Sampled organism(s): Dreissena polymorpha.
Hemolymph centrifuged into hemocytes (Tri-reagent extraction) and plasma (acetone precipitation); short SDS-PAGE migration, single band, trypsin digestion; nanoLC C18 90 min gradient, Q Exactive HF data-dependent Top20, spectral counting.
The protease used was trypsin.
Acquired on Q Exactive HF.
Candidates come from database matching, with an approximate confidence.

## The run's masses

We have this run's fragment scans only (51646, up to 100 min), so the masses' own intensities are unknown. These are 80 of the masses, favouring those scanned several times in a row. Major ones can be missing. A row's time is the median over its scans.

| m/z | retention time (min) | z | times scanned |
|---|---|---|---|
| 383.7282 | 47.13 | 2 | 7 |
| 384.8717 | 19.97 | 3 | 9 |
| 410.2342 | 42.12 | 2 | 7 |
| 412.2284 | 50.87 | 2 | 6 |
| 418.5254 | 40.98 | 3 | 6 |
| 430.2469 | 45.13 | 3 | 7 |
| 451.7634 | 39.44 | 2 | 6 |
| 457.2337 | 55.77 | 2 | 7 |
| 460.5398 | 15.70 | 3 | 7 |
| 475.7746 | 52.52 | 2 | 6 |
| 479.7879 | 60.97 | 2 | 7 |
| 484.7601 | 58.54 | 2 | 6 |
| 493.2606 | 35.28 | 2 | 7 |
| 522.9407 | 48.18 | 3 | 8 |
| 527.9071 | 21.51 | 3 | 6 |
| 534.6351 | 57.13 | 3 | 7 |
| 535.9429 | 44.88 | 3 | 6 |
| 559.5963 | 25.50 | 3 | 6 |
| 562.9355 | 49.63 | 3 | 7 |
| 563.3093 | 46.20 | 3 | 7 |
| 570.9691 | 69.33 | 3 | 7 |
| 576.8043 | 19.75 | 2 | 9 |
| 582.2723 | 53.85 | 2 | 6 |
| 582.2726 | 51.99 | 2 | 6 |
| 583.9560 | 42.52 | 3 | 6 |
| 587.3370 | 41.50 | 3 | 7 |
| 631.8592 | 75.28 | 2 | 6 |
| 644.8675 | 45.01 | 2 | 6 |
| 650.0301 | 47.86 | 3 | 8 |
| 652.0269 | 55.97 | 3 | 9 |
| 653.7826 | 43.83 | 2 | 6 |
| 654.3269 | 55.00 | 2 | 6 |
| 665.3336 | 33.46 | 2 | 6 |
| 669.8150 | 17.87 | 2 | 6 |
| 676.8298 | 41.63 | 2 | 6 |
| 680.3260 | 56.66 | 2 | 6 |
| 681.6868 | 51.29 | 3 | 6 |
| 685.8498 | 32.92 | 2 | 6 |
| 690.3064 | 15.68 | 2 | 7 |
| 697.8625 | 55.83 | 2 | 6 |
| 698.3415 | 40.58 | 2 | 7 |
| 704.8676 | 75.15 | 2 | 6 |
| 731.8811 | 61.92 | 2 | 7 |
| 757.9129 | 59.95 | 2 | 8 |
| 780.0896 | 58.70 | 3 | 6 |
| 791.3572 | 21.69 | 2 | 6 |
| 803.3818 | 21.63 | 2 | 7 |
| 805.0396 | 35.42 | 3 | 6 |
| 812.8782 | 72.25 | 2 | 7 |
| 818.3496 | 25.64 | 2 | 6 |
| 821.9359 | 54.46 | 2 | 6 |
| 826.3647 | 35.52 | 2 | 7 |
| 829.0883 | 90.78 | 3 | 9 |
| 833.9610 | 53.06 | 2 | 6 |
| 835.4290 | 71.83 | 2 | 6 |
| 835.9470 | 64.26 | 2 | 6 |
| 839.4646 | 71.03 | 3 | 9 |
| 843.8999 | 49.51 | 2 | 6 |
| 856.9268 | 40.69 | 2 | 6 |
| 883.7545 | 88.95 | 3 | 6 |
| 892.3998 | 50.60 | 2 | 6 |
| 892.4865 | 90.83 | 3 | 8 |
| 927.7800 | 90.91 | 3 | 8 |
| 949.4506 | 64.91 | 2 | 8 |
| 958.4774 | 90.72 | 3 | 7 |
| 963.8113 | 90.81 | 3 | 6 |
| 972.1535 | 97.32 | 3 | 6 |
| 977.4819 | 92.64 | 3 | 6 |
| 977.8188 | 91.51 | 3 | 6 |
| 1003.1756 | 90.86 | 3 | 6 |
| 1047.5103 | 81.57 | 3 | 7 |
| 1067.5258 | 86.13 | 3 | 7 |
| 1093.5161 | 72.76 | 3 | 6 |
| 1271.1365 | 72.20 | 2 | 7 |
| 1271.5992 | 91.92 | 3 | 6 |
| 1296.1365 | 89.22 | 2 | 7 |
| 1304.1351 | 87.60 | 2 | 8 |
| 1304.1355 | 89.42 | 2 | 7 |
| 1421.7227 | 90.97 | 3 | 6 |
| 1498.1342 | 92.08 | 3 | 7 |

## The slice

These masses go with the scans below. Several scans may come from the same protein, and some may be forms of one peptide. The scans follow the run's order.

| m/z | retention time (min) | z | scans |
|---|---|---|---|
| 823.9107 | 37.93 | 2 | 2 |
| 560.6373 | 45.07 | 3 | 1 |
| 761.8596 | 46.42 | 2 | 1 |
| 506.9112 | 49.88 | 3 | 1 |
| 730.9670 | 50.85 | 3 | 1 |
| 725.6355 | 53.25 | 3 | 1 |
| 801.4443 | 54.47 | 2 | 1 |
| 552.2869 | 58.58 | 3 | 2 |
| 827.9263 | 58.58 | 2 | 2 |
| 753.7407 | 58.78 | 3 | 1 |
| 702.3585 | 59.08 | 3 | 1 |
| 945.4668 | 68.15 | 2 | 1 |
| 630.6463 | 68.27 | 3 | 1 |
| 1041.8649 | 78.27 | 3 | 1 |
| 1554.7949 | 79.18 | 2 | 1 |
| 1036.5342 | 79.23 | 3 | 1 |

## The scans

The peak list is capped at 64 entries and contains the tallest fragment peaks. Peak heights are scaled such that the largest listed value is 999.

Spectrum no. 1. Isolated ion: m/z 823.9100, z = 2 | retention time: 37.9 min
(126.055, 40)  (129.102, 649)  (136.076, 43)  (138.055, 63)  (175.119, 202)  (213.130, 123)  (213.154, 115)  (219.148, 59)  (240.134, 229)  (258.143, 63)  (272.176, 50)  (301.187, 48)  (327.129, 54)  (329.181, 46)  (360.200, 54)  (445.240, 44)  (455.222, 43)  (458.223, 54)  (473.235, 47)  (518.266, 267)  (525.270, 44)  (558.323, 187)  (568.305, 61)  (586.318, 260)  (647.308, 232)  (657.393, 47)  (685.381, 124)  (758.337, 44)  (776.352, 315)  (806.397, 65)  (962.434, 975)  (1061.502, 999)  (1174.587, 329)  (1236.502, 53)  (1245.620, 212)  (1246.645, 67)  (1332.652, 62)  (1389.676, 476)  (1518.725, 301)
Fragment assignments: 175.119 -> y1 | 240.134 -> b2-H2O | 258.143 -> b2 | 329.181 -> internal-GSAI | 360.200 -> y3 | 445.240 -> a5 | 455.222 -> b5-H2O | 473.235 -> b5 | 518.266 -> y5 | 558.323 -> a6 | 568.305 -> b6-H2O | 586.318 -> b6 | 647.308 -> y6 | 657.393 -> a7 | 685.381 -> b7 | 758.337 -> y7-H2O | 776.352 -> y7 | 962.434 -> y8 | 1061.502 -> y9 | 1174.587 -> y10 | 1245.620 -> y11 | 1332.652 -> y12 | 1389.676 -> y13 | 1518.725 -> y14
Potential peptides:
#1 KEGSAIVWEEGTGQR [confident]
Source protein: Reelin (DPMN_131701, A0A9D4FR46)

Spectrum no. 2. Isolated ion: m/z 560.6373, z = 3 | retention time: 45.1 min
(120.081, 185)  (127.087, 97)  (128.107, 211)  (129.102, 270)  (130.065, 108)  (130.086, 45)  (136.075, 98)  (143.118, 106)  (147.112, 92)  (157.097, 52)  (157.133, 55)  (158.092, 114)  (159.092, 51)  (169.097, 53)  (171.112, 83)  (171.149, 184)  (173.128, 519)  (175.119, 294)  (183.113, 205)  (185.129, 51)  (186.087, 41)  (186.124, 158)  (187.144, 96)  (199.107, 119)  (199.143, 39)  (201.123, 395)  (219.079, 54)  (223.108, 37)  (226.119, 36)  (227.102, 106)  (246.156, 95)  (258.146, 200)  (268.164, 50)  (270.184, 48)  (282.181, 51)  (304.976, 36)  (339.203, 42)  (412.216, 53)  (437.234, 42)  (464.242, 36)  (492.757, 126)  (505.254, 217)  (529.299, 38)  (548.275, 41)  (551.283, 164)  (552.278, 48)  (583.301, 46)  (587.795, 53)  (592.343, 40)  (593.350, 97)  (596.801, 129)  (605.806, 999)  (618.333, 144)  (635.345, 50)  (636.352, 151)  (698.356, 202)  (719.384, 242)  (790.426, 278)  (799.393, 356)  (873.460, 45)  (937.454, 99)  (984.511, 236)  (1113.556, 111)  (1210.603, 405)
Fragment assignments: 120.081 -> Imm-F | 129.102 -> internal-VG-CO | 143.118 -> internal-GL-CO | 157.097 -> internal-VG | 158.092 -> y1-NH3 | 171.112 -> internal-GL | 173.128 -> a2 | 175.119 -> y1 | 183.113 -> b2-H2O | 199.107 -> internal-PE-CO | 201.123 -> b2 | 227.102 -> internal-PE | 258.146 -> internal-TVG | 268.164 -> internal-GLP | 282.181 -> b3-H2O | 339.203 -> b4-H2O | 412.216 -> internal-PEK(+57.02) | 464.242 -> y4 | 492.757 -> y8 2+ | 548.275 -> y9-H2O 2+ | 551.283 -> y5 | 596.801 -> y10-H2O 2+ | 605.806 -> y10 2+ | 698.356 -> y6 | 799.393 -> y7 | 984.511 -> y8 | 1113.556 -> y9 | 1210.603 -> y10
Potential peptides:
#1 VTVGLPEK(+57.02)TFSSTTR [probable]
Source protein: Reelin (DPMN_131701, A0A9D4FR46)

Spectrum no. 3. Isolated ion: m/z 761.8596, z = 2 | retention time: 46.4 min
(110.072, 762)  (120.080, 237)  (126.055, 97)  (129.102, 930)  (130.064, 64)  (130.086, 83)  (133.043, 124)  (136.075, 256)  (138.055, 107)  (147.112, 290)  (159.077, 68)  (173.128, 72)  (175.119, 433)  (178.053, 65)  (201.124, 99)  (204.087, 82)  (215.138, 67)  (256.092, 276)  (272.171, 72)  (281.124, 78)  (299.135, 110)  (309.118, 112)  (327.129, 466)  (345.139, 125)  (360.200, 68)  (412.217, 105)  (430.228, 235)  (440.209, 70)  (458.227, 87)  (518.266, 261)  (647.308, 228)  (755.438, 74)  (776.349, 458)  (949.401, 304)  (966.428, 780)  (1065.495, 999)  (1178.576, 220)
Relative to scan 1, this peptide measures about 124.10 Da lighter. The peaks in common include scan 1's y1, y3, y5, y6 and y7.
Fragment assignments: 159.077 -> a2 | 175.119 -> y1 | 256.092 -> b3-H2O | 327.129 -> b4-H2O | 345.139 -> b4 | 360.200 -> y3 | 430.228 -> a5 | 440.209 -> b5-H2O | 458.227 -> b5 | 518.266 -> y5 | 647.308 -> y6 | 776.349 -> y7 | 949.401 -> y8-NH3 | 966.428 -> y8 | 1065.495 -> y9 | 1178.576 -> y10
Potential peptides:
#1 EGSAIVW(+3.99)EEGTGQR [probable]
Source protein: Reelin (DPMN_131701, A0A9D4FR46)

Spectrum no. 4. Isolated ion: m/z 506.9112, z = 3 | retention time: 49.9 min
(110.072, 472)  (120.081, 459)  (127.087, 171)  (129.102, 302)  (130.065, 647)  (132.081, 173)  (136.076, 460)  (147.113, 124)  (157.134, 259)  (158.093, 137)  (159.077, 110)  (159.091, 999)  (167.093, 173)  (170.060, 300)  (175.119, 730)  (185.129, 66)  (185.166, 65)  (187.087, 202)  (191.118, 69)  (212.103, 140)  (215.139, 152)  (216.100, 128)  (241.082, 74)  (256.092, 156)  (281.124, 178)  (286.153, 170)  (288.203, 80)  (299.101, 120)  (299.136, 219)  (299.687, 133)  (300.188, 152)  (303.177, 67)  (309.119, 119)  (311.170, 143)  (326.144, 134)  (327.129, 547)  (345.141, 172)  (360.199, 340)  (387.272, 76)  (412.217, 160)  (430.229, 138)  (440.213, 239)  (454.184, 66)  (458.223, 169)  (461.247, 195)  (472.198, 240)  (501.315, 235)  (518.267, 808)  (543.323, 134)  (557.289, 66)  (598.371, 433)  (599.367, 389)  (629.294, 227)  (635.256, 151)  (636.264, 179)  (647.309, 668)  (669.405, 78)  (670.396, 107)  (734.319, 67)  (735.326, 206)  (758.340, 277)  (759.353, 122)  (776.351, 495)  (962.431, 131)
Against scan 3, this peptide measures about 3.99 Da lighter. Shared peaks include that scan's b4, b5, y1, y3, y5, y6 and y7. Shifted by that mass: that scan's y8 to 962.431.
Fragment assignments: 157.134 -> internal-AI-CO | 158.093 -> y1-NH3 | 159.077 -> a2 | 159.091 -> Imm-W | 175.119 -> y1 | 185.129 -> internal-AI | 256.092 -> b3-H2O | 286.153 -> y2-NH3 | 303.177 -> y2 | 327.129 -> b4-H2O | 345.141 -> b4 | 360.199 -> y3 | 430.229 -> a5 | 440.213 -> b5-H2O | 458.223 -> b5 | 461.247 -> y4 | 518.267 -> y5 | 557.289 -> b6 | 629.294 -> y6-H2O | 647.309 -> y6 | 758.340 -> y7-H2O | 776.351 -> y7 | 962.431 -> y8
Potential peptides:
#1 EGSAIVWEEGTGQR [confident]
Source protein: Reelin (DPMN_131701, A0A9D4FR46)

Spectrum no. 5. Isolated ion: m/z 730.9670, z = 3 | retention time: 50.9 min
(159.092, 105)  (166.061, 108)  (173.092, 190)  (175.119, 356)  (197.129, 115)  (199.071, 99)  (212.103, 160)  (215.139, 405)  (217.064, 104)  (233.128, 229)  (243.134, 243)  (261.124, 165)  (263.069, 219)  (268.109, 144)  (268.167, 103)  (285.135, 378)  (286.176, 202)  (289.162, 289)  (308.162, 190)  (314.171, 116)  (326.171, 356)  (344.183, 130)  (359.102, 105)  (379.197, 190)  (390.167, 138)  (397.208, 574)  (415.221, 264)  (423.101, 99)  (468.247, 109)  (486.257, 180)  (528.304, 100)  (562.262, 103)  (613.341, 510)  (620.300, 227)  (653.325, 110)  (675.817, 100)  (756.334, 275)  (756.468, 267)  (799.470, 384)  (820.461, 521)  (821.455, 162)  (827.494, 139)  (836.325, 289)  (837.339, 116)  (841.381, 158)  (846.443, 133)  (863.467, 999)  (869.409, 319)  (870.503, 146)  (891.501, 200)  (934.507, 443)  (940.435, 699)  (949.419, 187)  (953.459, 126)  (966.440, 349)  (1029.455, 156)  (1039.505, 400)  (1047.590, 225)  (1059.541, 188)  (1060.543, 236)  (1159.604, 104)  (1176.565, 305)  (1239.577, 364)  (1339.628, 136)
Fragment assignments: 175.119 -> y1 | 199.071 -> b2-CH4SO | 263.069 -> b2 | 359.102 -> b3-CH4SO | 423.101 -> b3 | 653.325 -> y5 | 841.381 -> y14 2+ | 940.435 -> y8 | 1039.505 -> y9 | 1176.565 -> y10 | 1339.628 -> y11
Potential peptides:
#1 M(+15.99)DC(+57.02)SPNMYHVASEYTVDR [confident]
Source protein: Reelin (DPMN_131701, A0A9D4FR46)

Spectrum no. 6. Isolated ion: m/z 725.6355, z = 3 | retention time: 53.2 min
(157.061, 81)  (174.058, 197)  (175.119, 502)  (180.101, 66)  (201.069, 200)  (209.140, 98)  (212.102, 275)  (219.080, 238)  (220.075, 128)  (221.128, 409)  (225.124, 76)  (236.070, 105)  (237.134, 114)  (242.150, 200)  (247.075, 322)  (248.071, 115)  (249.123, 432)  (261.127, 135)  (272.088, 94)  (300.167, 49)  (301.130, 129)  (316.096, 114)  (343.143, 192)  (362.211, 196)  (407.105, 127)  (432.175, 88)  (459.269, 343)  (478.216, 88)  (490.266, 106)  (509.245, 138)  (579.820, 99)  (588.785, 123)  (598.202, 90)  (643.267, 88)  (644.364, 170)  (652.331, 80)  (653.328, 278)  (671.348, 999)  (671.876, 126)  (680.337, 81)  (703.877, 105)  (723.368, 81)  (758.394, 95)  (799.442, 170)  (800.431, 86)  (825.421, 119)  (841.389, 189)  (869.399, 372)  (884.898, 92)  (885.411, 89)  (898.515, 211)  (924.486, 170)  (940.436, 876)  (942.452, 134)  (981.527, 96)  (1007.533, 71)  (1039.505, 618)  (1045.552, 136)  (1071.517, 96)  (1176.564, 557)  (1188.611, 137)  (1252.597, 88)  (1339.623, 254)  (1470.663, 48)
Compared with scan 5, the neutral mass is about 15.99 Da lighter. Shared peaks include that scan's y1, y5, y8, y9, y10, y11 and y14 2+. Moved by the same mass: scan 5's b2 to 247.075, b3 to 407.105.
Fragment assignments: 175.119 -> y1 | 219.080 -> a2 | 247.075 -> b2 | 343.143 -> internal-PNM | 407.105 -> b3 | 490.266 -> y4 | 588.785 -> y10 2+ | 643.267 -> internal-PNMYH | 653.328 -> y5 | 841.389 -> y14 2+ | 869.399 -> y7 | 884.898 -> y15 2+ | 940.436 -> y8 | 1039.505 -> y9 | 1176.564 -> y10 | 1339.623 -> y11 | 1470.663 -> y12
Potential peptides:
#1 MDC(+57.02)SPNMYHVASEYTVDR [confident]
Source protein: Reelin (DPMN_131701, A0A9D4FR46)

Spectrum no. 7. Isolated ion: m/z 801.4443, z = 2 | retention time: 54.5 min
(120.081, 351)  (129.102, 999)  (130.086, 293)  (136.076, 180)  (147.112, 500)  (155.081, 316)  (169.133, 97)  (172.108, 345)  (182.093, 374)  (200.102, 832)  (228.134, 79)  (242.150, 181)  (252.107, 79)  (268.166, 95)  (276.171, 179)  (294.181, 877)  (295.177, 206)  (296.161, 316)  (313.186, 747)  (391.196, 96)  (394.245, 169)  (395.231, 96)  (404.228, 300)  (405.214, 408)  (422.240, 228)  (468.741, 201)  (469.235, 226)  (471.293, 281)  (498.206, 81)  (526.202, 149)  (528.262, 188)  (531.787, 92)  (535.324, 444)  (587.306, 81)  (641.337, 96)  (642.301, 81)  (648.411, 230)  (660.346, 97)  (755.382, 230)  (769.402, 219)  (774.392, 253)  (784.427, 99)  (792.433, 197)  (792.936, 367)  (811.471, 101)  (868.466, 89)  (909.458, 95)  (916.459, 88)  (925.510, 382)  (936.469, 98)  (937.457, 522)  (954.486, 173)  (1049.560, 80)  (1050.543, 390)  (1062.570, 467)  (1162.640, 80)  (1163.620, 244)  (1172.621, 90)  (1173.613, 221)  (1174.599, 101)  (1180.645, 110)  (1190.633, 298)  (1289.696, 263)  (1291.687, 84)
Fragment assignments: 120.081 -> Imm-F | 129.102 -> y1-H2O | 130.086 -> y1-NH3 | 136.076 -> Imm-Y | 147.112 -> y1 | 172.108 -> a2 | 182.093 -> b2-H2O | 200.102 -> b2 | 228.134 -> internal-VQ | 242.150 -> internal-LQ | 252.107 -> internal-HN | 276.171 -> y2-H2O | 294.181 -> y2 | 295.177 -> b3-H2O | 296.161 -> b3-NH3 | 313.186 -> b3 | 391.196 -> internal-NYI | 394.245 -> b4-H2O | 395.231 -> b4-NH3 | 404.228 -> y3-H2O | 405.214 -> y3-NH3 | 422.240 -> y3 | 468.741 -> b8-H2O 2+ | 469.235 -> b8-NH3 2+ | 531.787 -> y8 2+ | 535.324 -> y4 | 587.306 -> y9-NH3 2+ | 648.411 -> y5 | 660.346 -> b6-NH3 | 774.392 -> b7-NH3 | 792.433 -> p-H2O 2+ | 792.936 -> p-NH3 2+ | 811.471 -> y6 | 925.510 -> y7 | 936.469 -> b8-H2O | 937.457 -> b8-NH3 | 954.486 -> b8 | 1049.560 -> b9-H2O | 1050.543 -> b9-NH3 | 1062.570 -> y8 | 1162.640 -> b10-H2O | 1163.620 -> b10-NH3 | 1173.613 -> y9-NH3 | 1180.645 -> b10 | 1190.633 -> y9 | 1289.696 -> y10 | 1291.687 -> b11-NH3
Potential peptides:
#1 QAIVQHNYILQFK [confident]
Source protein: Reelin (DPMN_131701, A0A9D4FR46)

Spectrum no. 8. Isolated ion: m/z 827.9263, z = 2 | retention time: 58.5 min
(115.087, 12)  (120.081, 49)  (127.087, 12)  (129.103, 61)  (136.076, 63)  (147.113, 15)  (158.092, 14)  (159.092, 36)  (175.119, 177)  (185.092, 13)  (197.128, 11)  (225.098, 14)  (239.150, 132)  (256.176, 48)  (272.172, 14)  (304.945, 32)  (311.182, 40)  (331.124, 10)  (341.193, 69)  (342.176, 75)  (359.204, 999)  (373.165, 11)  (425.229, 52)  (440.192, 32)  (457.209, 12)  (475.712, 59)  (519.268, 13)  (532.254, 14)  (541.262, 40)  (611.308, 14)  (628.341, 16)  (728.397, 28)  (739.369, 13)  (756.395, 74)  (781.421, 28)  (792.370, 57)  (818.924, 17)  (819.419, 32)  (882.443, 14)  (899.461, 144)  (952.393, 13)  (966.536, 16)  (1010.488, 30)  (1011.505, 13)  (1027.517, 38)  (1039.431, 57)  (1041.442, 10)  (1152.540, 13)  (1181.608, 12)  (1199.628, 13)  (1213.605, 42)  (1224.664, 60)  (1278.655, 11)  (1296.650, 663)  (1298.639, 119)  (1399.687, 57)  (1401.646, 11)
Fragment assignments: 158.092 -> y1-NH3 | 159.092 -> Imm-W | 175.119 -> y1 | 185.092 -> internal-PS | 239.150 -> b2-NH3 | 256.176 -> b2 | 331.124 -> internal-SQD | 341.193 -> y3-H2O | 342.176 -> y3-NH3 | 359.204 -> y3 | 373.165 -> internal-WW | 425.229 -> b3-NH3 | 457.209 -> y4-NH3 | 541.262 -> internal-PLSQD | 611.308 -> b4-NH3 | 628.341 -> b4 | 728.397 -> a5 | 739.369 -> b5-NH3 | 756.395 -> b5 | 818.924 -> p-H2O 2+ | 819.419 -> p-NH3 2+ | 882.443 -> y8-NH3 | 899.461 -> y8 | 966.536 -> b7 | 1010.488 -> y9-NH3 | 1027.517 -> y9 | 1181.608 -> b9 | 1213.605 -> y10 | 1278.655 -> b10-H2O | 1296.650 -> b10 | 1399.687 -> y11
Potential peptides:
#1 VRWWQPLSQDPSR [confident]
Source protein: Reelin (DPMN_131701, A0A9D4FR46)

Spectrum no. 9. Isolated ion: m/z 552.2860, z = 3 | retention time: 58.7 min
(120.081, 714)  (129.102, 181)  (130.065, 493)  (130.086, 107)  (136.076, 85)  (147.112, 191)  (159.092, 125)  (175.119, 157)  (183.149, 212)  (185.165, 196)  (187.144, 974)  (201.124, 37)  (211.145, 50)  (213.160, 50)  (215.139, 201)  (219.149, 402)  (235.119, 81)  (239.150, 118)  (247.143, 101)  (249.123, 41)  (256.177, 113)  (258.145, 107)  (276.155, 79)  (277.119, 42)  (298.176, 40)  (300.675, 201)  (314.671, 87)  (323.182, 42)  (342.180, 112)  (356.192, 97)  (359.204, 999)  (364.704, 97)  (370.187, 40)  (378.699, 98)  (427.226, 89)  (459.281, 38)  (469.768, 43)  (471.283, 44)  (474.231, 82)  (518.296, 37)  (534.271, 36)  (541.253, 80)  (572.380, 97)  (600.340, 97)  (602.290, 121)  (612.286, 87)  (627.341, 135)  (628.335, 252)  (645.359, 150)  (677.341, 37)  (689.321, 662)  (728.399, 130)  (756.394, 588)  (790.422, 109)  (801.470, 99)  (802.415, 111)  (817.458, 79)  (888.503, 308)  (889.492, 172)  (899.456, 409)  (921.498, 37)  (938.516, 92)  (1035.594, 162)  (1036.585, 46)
The same neutral mass as scan 8, in a different charge state and at about the same time. The peaks in common include that scan's b2, b4, b5, y1, y3 and y8.
Fragment assignments: 120.081 -> b2-NH3 2+ | 159.092 -> Imm-W | 175.119 -> y1 | 183.149 -> internal-PL-CO | 201.124 -> internal-LS | 211.145 -> internal-PL | 239.150 -> b2-NH3 | 256.177 -> b2 | 298.176 -> internal-PLS | 314.671 -> b4 2+ | 342.180 -> y3-NH3 | 359.204 -> y3 | 370.187 -> b5-NH3 2+ | 378.699 -> b5 2+ | 427.226 -> b6 2+ | 474.231 -> y4 | 600.340 -> a4 | 602.290 -> y5 | 628.335 -> b4 | 689.321 -> y6 | 728.399 -> a5 | 756.394 -> b5 | 899.456 -> y8
Potential peptides:
#1 VRWWQPLSQDPSR [confident]
Source protein: Reelin (DPMN_131701, A0A9D4FR46)

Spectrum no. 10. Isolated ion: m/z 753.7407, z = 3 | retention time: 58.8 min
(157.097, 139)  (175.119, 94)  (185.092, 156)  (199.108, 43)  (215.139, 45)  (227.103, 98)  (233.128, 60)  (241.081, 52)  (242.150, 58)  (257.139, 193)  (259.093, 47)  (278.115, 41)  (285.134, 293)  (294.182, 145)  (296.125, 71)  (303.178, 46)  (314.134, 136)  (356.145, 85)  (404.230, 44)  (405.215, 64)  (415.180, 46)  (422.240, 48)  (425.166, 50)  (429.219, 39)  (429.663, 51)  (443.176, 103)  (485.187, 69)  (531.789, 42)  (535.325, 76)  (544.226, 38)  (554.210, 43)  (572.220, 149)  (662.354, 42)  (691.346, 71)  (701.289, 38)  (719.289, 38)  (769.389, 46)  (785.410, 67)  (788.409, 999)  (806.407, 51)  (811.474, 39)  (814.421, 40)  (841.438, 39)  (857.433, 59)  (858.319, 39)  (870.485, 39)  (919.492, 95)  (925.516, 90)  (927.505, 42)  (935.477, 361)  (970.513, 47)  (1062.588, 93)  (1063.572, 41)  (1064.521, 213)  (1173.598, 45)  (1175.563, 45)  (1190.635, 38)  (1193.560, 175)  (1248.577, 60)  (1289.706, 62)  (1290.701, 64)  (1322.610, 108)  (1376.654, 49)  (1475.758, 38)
Relative to scan 7, this peptide measures about 657.33 Da heavier. Shared peaks include scan 7's y2, y3, y4, y6, y7, y8 2+, y9 and y10. Moved by the same mass: scan 7's b2 to 857.433 (b7 here), b3 to 970.513 (b8 here).
Fragment assignments: 257.139 -> a2 | 285.134 -> b2 | 294.182 -> y2 | 404.230 -> y3-H2O | 405.215 -> y3-NH3 | 422.240 -> y3 | 429.219 -> b7 2+ | 531.789 -> y8 2+ | 535.325 -> y4 | 806.407 -> b13 2+ | 811.474 -> y6 | 857.433 -> b7 | 919.492 -> b15 2+ | 925.516 -> y7 | 970.513 -> b8 | 1173.598 -> y9-NH3 | 1190.635 -> y9 | 1289.706 -> y10 | 1290.701 -> y10 isotope
Potential peptides:
#1 HFTTK(+43.01)QAIVQHNYILQFK [likely]
Source protein: Reelin (DPMN_131701, A0A9D4FR46), if the peptide is right

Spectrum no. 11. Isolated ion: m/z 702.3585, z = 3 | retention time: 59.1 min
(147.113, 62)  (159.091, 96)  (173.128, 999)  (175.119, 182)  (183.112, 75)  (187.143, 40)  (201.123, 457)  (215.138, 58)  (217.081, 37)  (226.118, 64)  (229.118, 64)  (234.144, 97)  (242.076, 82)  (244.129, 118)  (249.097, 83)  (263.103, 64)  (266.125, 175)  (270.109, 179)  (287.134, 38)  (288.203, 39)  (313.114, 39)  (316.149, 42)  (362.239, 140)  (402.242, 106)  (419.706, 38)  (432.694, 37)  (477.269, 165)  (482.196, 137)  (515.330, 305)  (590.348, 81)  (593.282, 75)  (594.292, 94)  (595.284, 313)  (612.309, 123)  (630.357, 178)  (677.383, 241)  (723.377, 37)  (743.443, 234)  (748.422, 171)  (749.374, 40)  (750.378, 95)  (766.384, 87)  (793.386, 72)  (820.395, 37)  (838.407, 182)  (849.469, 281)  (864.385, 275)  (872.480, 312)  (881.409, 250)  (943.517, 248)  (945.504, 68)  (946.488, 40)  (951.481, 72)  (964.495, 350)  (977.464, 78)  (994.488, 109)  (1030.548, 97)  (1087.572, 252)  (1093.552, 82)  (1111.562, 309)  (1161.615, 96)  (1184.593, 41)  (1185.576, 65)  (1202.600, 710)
Fragment assignments: 147.113 -> y1 | 234.144 -> y2 | 249.097 -> b2-NH3 | 266.125 -> b2 | 316.149 -> internal-SID | 362.239 -> y3 | 432.694 -> b7-NH3 2+ | 477.269 -> y4 | 482.196 -> b4 | 590.348 -> y5 | 595.284 -> b5 | 677.383 -> y6 | 748.422 -> y7 | 766.384 -> b6 | 849.469 -> y8 | 864.385 -> b7-NH3 | 881.409 -> b7 | 946.488 -> y9-H2O | 964.495 -> y9 | 977.464 -> b8-NH3 | 994.488 -> b8 | 1093.552 -> y10-H2O | 1111.562 -> y10
Potential peptides:
#1 HQSELK(+43.01)DIFDTASIDKSK [probable]
Source protein: Reelin (DPMN_131701, A0A9D4FR46)

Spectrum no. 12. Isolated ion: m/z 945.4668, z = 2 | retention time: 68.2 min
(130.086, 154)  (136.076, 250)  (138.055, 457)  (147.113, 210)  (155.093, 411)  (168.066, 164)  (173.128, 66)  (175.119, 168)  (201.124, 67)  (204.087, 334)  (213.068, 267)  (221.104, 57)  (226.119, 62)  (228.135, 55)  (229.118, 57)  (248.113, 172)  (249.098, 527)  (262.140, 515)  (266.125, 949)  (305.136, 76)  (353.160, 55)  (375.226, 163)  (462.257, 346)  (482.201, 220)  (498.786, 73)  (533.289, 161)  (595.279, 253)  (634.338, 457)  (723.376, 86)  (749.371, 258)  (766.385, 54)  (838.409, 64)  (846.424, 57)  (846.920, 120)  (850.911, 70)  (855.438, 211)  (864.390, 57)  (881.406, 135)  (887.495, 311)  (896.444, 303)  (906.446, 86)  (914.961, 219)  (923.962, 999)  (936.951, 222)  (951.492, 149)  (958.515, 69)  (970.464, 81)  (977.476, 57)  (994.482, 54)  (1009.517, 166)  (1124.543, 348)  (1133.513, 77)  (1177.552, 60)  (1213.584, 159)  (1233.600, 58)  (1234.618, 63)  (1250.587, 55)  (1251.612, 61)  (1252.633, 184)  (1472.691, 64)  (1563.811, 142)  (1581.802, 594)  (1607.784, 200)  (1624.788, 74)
Relative to scan 11, the neutral mass is about 215.13 Da lighter. Recurring here: that scan's b2, b4, b5, b6, b7, b8 and y1. Moved by the same mass: scan 11's y4 to 262.140 (y2 here), y6 to 462.257 (y4 here), y7 to 533.289 (y5 here), y8 to 634.338 (y6 here), y9 to 749.371 (y7 here).
Fragment assignments: 130.086 -> y1-NH3 | 147.113 -> y1 | 173.128 -> internal-SI-CO | 201.124 -> internal-SI | 229.118 -> internal-DI | 248.113 -> b2-H2O | 249.098 -> b2-NH3 | 262.140 -> y2 | 266.125 -> b2 | 353.160 -> b3 | 375.226 -> y3 | 462.257 -> y4 | 482.201 -> b4 | 533.289 -> y5 | 595.279 -> b5 | 634.338 -> y6 | 749.371 -> y7 | 766.385 -> b6 | 864.390 -> b7-NH3 | 881.406 -> b7 | 896.444 -> y8 | 936.951 -> p-NH3 2+ | 977.476 -> b8-NH3 | 994.482 -> b8 | 1009.517 -> y9 | 1124.543 -> y10 | 1607.784 -> y14-NH3 | 1624.788 -> y14
Potential peptides:
#1 HQSELK(+43.01)DIFDTASIDK [probable]
Source protein: Reelin (DPMN_131701, A0A9D4FR46)

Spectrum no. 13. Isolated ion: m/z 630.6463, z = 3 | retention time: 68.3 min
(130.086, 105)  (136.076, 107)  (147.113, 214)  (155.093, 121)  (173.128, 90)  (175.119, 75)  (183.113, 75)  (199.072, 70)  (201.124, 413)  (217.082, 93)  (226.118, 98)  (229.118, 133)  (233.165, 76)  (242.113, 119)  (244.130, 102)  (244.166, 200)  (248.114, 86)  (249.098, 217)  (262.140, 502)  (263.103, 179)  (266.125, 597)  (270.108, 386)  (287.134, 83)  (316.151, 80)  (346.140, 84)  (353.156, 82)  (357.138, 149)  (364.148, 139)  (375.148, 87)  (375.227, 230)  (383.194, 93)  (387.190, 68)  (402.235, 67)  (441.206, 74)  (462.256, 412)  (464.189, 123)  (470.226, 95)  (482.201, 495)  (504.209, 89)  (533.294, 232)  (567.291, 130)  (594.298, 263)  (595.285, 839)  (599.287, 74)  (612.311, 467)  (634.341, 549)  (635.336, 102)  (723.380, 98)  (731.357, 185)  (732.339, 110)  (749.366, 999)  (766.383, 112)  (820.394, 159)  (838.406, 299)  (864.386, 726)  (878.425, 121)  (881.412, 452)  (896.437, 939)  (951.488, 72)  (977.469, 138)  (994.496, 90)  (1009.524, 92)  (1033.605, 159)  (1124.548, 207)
Same neutral mass as scan 12, in a different charge state and at about the same time. Recurring here: that scan's y3, y4, y5, y6, y7, y8, y9 and y10.
Fragment assignments: 130.086 -> y1-NH3 | 147.113 -> y1 | 173.128 -> internal-SI-CO | 183.113 -> internal-SI-H2O | 199.072 -> internal-SE-H2O | 201.124 -> internal-SI | 217.082 -> internal-SE | 229.118 -> internal-DI | 244.130 -> y2-H2O | 248.114 -> b2-H2O | 249.098 -> b2-NH3 | 262.140 -> y2 | 263.103 -> internal-FD | 266.125 -> b2 | 287.134 -> internal-K(+43.01)D | 316.151 -> internal-SID | 346.140 -> internal-FDT-H2O | 353.156 -> b3 | 364.148 -> internal-FDT | 375.227 -> y3 | 387.190 -> internal-ASID | 441.206 -> b7 2+ | 462.256 -> y4 | 464.189 -> b4-H2O | 482.201 -> b4 | 533.294 -> y5 | 567.291 -> a5 | 595.285 -> b5 | 634.341 -> y6 | 731.357 -> y7-H2O | 732.339 -> y7-NH3 | 749.366 -> y7 | 766.383 -> b6 | 864.386 -> b7-NH3 | 878.425 -> y8-H2O | 881.412 -> b7 | 896.437 -> y8 | 977.469 -> b8-NH3 | 994.496 -> b8 | 1009.524 -> y9 | 1124.548 -> y10
Potential peptides:
#1 HQSELK(+43.01)DIFDTASIDK [probable]
Source protein: Reelin (DPMN_131701, A0A9D4FR46)

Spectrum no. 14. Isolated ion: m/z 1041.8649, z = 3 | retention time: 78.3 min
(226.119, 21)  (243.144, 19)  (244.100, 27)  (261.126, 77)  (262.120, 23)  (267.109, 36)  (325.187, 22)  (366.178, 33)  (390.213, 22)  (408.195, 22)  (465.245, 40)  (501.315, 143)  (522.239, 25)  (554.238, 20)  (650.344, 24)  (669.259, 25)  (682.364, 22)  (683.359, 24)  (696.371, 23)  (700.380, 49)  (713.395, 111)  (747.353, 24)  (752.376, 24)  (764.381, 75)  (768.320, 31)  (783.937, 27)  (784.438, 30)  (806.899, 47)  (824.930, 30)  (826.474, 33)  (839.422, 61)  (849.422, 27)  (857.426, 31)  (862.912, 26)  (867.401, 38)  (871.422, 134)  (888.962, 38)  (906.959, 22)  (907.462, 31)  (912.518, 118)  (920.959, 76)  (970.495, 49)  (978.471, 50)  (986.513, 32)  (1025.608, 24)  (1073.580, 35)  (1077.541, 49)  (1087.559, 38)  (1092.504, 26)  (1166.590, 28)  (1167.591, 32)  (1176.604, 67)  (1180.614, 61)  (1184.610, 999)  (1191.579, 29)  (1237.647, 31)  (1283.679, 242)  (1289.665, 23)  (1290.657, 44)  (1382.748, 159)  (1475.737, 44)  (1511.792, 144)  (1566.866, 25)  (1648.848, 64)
Fragment assignments: 243.144 -> internal-NK | 261.126 -> b2 | 262.120 -> internal-FN | 267.109 -> internal-HE | 325.187 -> internal-NPL | 366.178 -> internal-HEV | 390.213 -> internal-FNK | 408.195 -> b3 | 465.245 -> internal-HEVV | 501.315 -> y4 | 522.239 -> b4 | 554.238 -> internal-TWHE | 683.359 -> y12-NH3 2+ | 696.371 -> y6-NH3 | 700.380 -> b6-CH4SO | 713.395 -> y6 | 747.353 -> b6-NH3 | 764.381 -> b6 | 806.899 -> b13 2+ | 824.930 -> y14 2+ | 826.474 -> y7 | 862.912 -> b14-NH3 2+ | 871.422 -> b14 2+ | 920.959 -> b15 2+ | 970.495 -> b16 2+ | 986.513 -> y8 | 1073.580 -> b9 | 1087.559 -> y9 | 1166.590 -> y10-H2O | 1167.591 -> y10-NH3 | 1180.614 -> y20 2+ | 1184.610 -> y10 | 1283.679 -> y11 | 1289.665 -> b11 | 1382.748 -> y12 | 1475.737 -> b12 | 1511.792 -> y13 | 1648.848 -> y14
Potential peptides:
#1 LM(+15.99)FNKNPLVDTWHEVVPTC(+57.02)LPDVNLR [confident]
Source protein: Reelin (DPMN_131701, A0A9D4FR46)

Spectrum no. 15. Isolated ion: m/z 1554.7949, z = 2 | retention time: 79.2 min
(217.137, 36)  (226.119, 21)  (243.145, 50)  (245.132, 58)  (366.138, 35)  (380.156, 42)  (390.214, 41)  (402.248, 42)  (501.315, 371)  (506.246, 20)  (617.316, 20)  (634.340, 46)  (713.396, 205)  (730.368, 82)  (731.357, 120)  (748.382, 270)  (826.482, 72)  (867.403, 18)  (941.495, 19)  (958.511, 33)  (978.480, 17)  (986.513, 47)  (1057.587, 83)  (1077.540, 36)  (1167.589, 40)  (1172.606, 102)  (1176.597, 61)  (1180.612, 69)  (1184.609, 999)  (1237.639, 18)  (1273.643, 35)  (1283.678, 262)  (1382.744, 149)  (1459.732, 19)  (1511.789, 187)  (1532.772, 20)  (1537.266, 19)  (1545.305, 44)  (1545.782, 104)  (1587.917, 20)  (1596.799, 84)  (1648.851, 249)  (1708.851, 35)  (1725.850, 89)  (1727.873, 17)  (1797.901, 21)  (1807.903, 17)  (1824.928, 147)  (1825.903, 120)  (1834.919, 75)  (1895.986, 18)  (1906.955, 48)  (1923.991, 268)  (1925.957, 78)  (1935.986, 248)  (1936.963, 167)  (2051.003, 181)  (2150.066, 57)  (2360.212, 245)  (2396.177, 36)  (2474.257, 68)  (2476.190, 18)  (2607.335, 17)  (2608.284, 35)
Fragment assignments: 217.137 -> a2 | 243.145 -> internal-NK | 245.132 -> b2 | 390.214 -> internal-FNK | 402.248 -> y3 | 501.315 -> y4 | 506.246 -> b4 | 617.316 -> b5-NH3 | 634.340 -> b5 | 713.396 -> y6 | 730.368 -> b6-H2O | 731.357 -> b6-NH3 | 748.382 -> b6 | 826.482 -> y7 | 941.495 -> b8-NH3 | 958.511 -> b8 | 986.513 -> y8 | 1057.587 -> b9 | 1167.589 -> y10-NH3 | 1172.606 -> b10 | 1180.612 -> y20 2+ | 1184.609 -> y10 | 1237.639 -> y21 2+ | 1273.643 -> b11 | 1283.678 -> y11 | 1382.744 -> y12 | 1459.732 -> b12 | 1511.789 -> y13 | 1545.305 -> p-H2O 2+ | 1545.782 -> p-NH3 2+ | 1596.799 -> b13 | 1648.851 -> y14 | 1725.850 -> b14 | 1807.903 -> b15-NH3 | 1824.928 -> b15 | 1834.919 -> y15 | 1895.986 -> a16 | 1906.955 -> b16-NH3 | 1923.991 -> b16 | 1935.986 -> y16 | 2051.003 -> y17 | 2150.066 -> y18 | 2360.212 -> y20 | 2474.257 -> y21
Potential peptides:
#1 LMFNKNPLVDTWHEVVPTC(+57.02)LPDVNLR via the M+1 peak [confident]
Source protein: Reelin (DPMN_131701, A0A9D4FR46)

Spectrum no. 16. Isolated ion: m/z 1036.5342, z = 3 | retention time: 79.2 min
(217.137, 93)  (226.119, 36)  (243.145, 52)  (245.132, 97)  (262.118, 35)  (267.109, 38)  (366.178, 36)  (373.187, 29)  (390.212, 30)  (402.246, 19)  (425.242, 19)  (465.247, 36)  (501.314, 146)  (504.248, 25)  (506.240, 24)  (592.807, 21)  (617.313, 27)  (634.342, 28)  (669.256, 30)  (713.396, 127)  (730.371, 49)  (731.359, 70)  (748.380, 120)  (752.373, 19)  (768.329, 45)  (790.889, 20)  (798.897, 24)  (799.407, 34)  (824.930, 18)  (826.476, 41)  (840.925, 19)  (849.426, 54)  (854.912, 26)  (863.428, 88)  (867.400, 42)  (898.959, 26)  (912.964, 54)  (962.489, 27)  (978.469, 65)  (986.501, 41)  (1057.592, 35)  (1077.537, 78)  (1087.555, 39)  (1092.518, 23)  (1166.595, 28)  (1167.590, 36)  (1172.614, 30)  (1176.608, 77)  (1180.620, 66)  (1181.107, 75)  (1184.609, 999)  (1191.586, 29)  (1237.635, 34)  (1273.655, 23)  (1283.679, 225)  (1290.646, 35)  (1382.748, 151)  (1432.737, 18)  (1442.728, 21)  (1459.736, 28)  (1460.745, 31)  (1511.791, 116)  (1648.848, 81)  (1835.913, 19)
Compared with scan 14, the neutral mass is about 15.99 Da lighter. The peaks in common include that scan's y9, y10, y11, y12, y13, y14, y14 2+ and y20 2+. Shifted by that mass: scan 14's b2 to 245.132, b4 to 506.240, b6 to 748.380, b9 to 1057.592, b11 to 1273.655.
Fragment assignments: 217.137 -> a2 | 243.145 -> internal-NK | 245.132 -> b2 | 262.118 -> internal-FN | 267.109 -> internal-HE | 366.178 -> b6-NH3 2+ | 390.212 -> internal-FNK | 402.246 -> y3 | 425.242 -> internal-PLVD | 465.247 -> internal-HEVV | 501.314 -> y4 | 506.240 -> b4 | 592.807 -> y10 2+ | 617.313 -> b5-NH3 | 634.342 -> b5 | 713.396 -> y6 | 730.371 -> b12 2+ | 731.359 -> b6-NH3 | 748.380 -> b6 | 798.897 -> b13 2+ | 824.930 -> y14 2+ | 826.476 -> y7 | 854.912 -> b14-NH3 2+ | 863.428 -> b14 2+ | 912.964 -> b15 2+ | 962.489 -> b16 2+ | 986.501 -> y8 | 1057.592 -> b9 | 1087.555 -> y9 | 1166.595 -> y10-H2O | 1167.590 -> y10-NH3 | 1172.614 -> b10 | 1180.620 -> y20 2+ | 1184.609 -> y10 | 1237.635 -> y21 2+ | 1273.655 -> b11 | 1283.679 -> y11 | 1382.748 -> y12 | 1442.728 -> b12-NH3 | 1459.736 -> b12 | 1460.745 -> b12 isotope | 1511.791 -> y13 | 1648.848 -> y14
Potential peptides:
#1 LMFNKNPLVDTWHEVVPTC(+57.02)LPDVNLR [confident]
Source protein: Reelin (DPMN_131701, A0A9D4FR46)

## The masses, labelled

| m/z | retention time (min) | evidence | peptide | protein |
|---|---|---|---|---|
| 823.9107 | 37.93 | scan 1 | KEGSAIVWEEGTGQR | Reelin (A0A9D4FR46) |
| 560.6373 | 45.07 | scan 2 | VTVGLPEK(+57.02)TFSSTTR | Reelin (A0A9D4FR46) |
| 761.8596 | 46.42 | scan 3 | EGSAIVW(+3.99)EEGTGQR | Reelin (A0A9D4FR46) |
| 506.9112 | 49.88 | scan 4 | EGSAIVWEEGTGQR | Reelin (A0A9D4FR46) |
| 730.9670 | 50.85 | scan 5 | M(+15.99)DC(+57.02)SPNMYHVASEYTVDR | Reelin (A0A9D4FR46) |
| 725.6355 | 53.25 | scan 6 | MDC(+57.02)SPNMYHVASEYTVDR | Reelin (A0A9D4FR46) |
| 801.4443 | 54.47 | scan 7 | QAIVQHNYILQFK | Reelin (A0A9D4FR46) |
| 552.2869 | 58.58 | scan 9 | VRWWQPLSQDPSR | Reelin (A0A9D4FR46) |
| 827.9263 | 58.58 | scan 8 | VRWWQPLSQDPSR | Reelin (A0A9D4FR46) |
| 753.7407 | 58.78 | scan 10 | HFTTK(+43.01)QAIVQHNYILQFK (uncertain) | Reelin (A0A9D4FR46), if the peptide is right |
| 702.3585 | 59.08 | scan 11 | HQSELK(+43.01)DIFDTASIDKSK | Reelin (A0A9D4FR46) |
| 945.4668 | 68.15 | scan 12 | HQSELK(+43.01)DIFDTASIDK | Reelin (A0A9D4FR46) |
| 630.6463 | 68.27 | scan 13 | HQSELK(+43.01)DIFDTASIDK | Reelin (A0A9D4FR46) |
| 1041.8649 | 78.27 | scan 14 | LM(+15.99)FNKNPLVDTWHEVVPTC(+57.02)LPDVNLR | Reelin (A0A9D4FR46) |
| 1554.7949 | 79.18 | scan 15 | LMFNKNPLVDTWHEVVPTC(+57.02)LPDVNLR via the M+1 peak | Reelin (A0A9D4FR46) |
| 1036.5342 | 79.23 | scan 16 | LMFNKNPLVDTWHEVVPTC(+57.02)LPDVNLR | Reelin (A0A9D4FR46) |

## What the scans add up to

- Scans 1, 2, 3, 4, 5, 6, 7, 8, 9, 11, 12, 13, 14, 15 and 16: 9 peptides of Reelin (DPMN_131701, A0A9D4FR46). These scans cover residues 1725-1742, 1856-1868, 1920-1934, 1940-1952, 1972-2015 and 2022-2036 of its 2271 residues. Scan 10 may belong here too.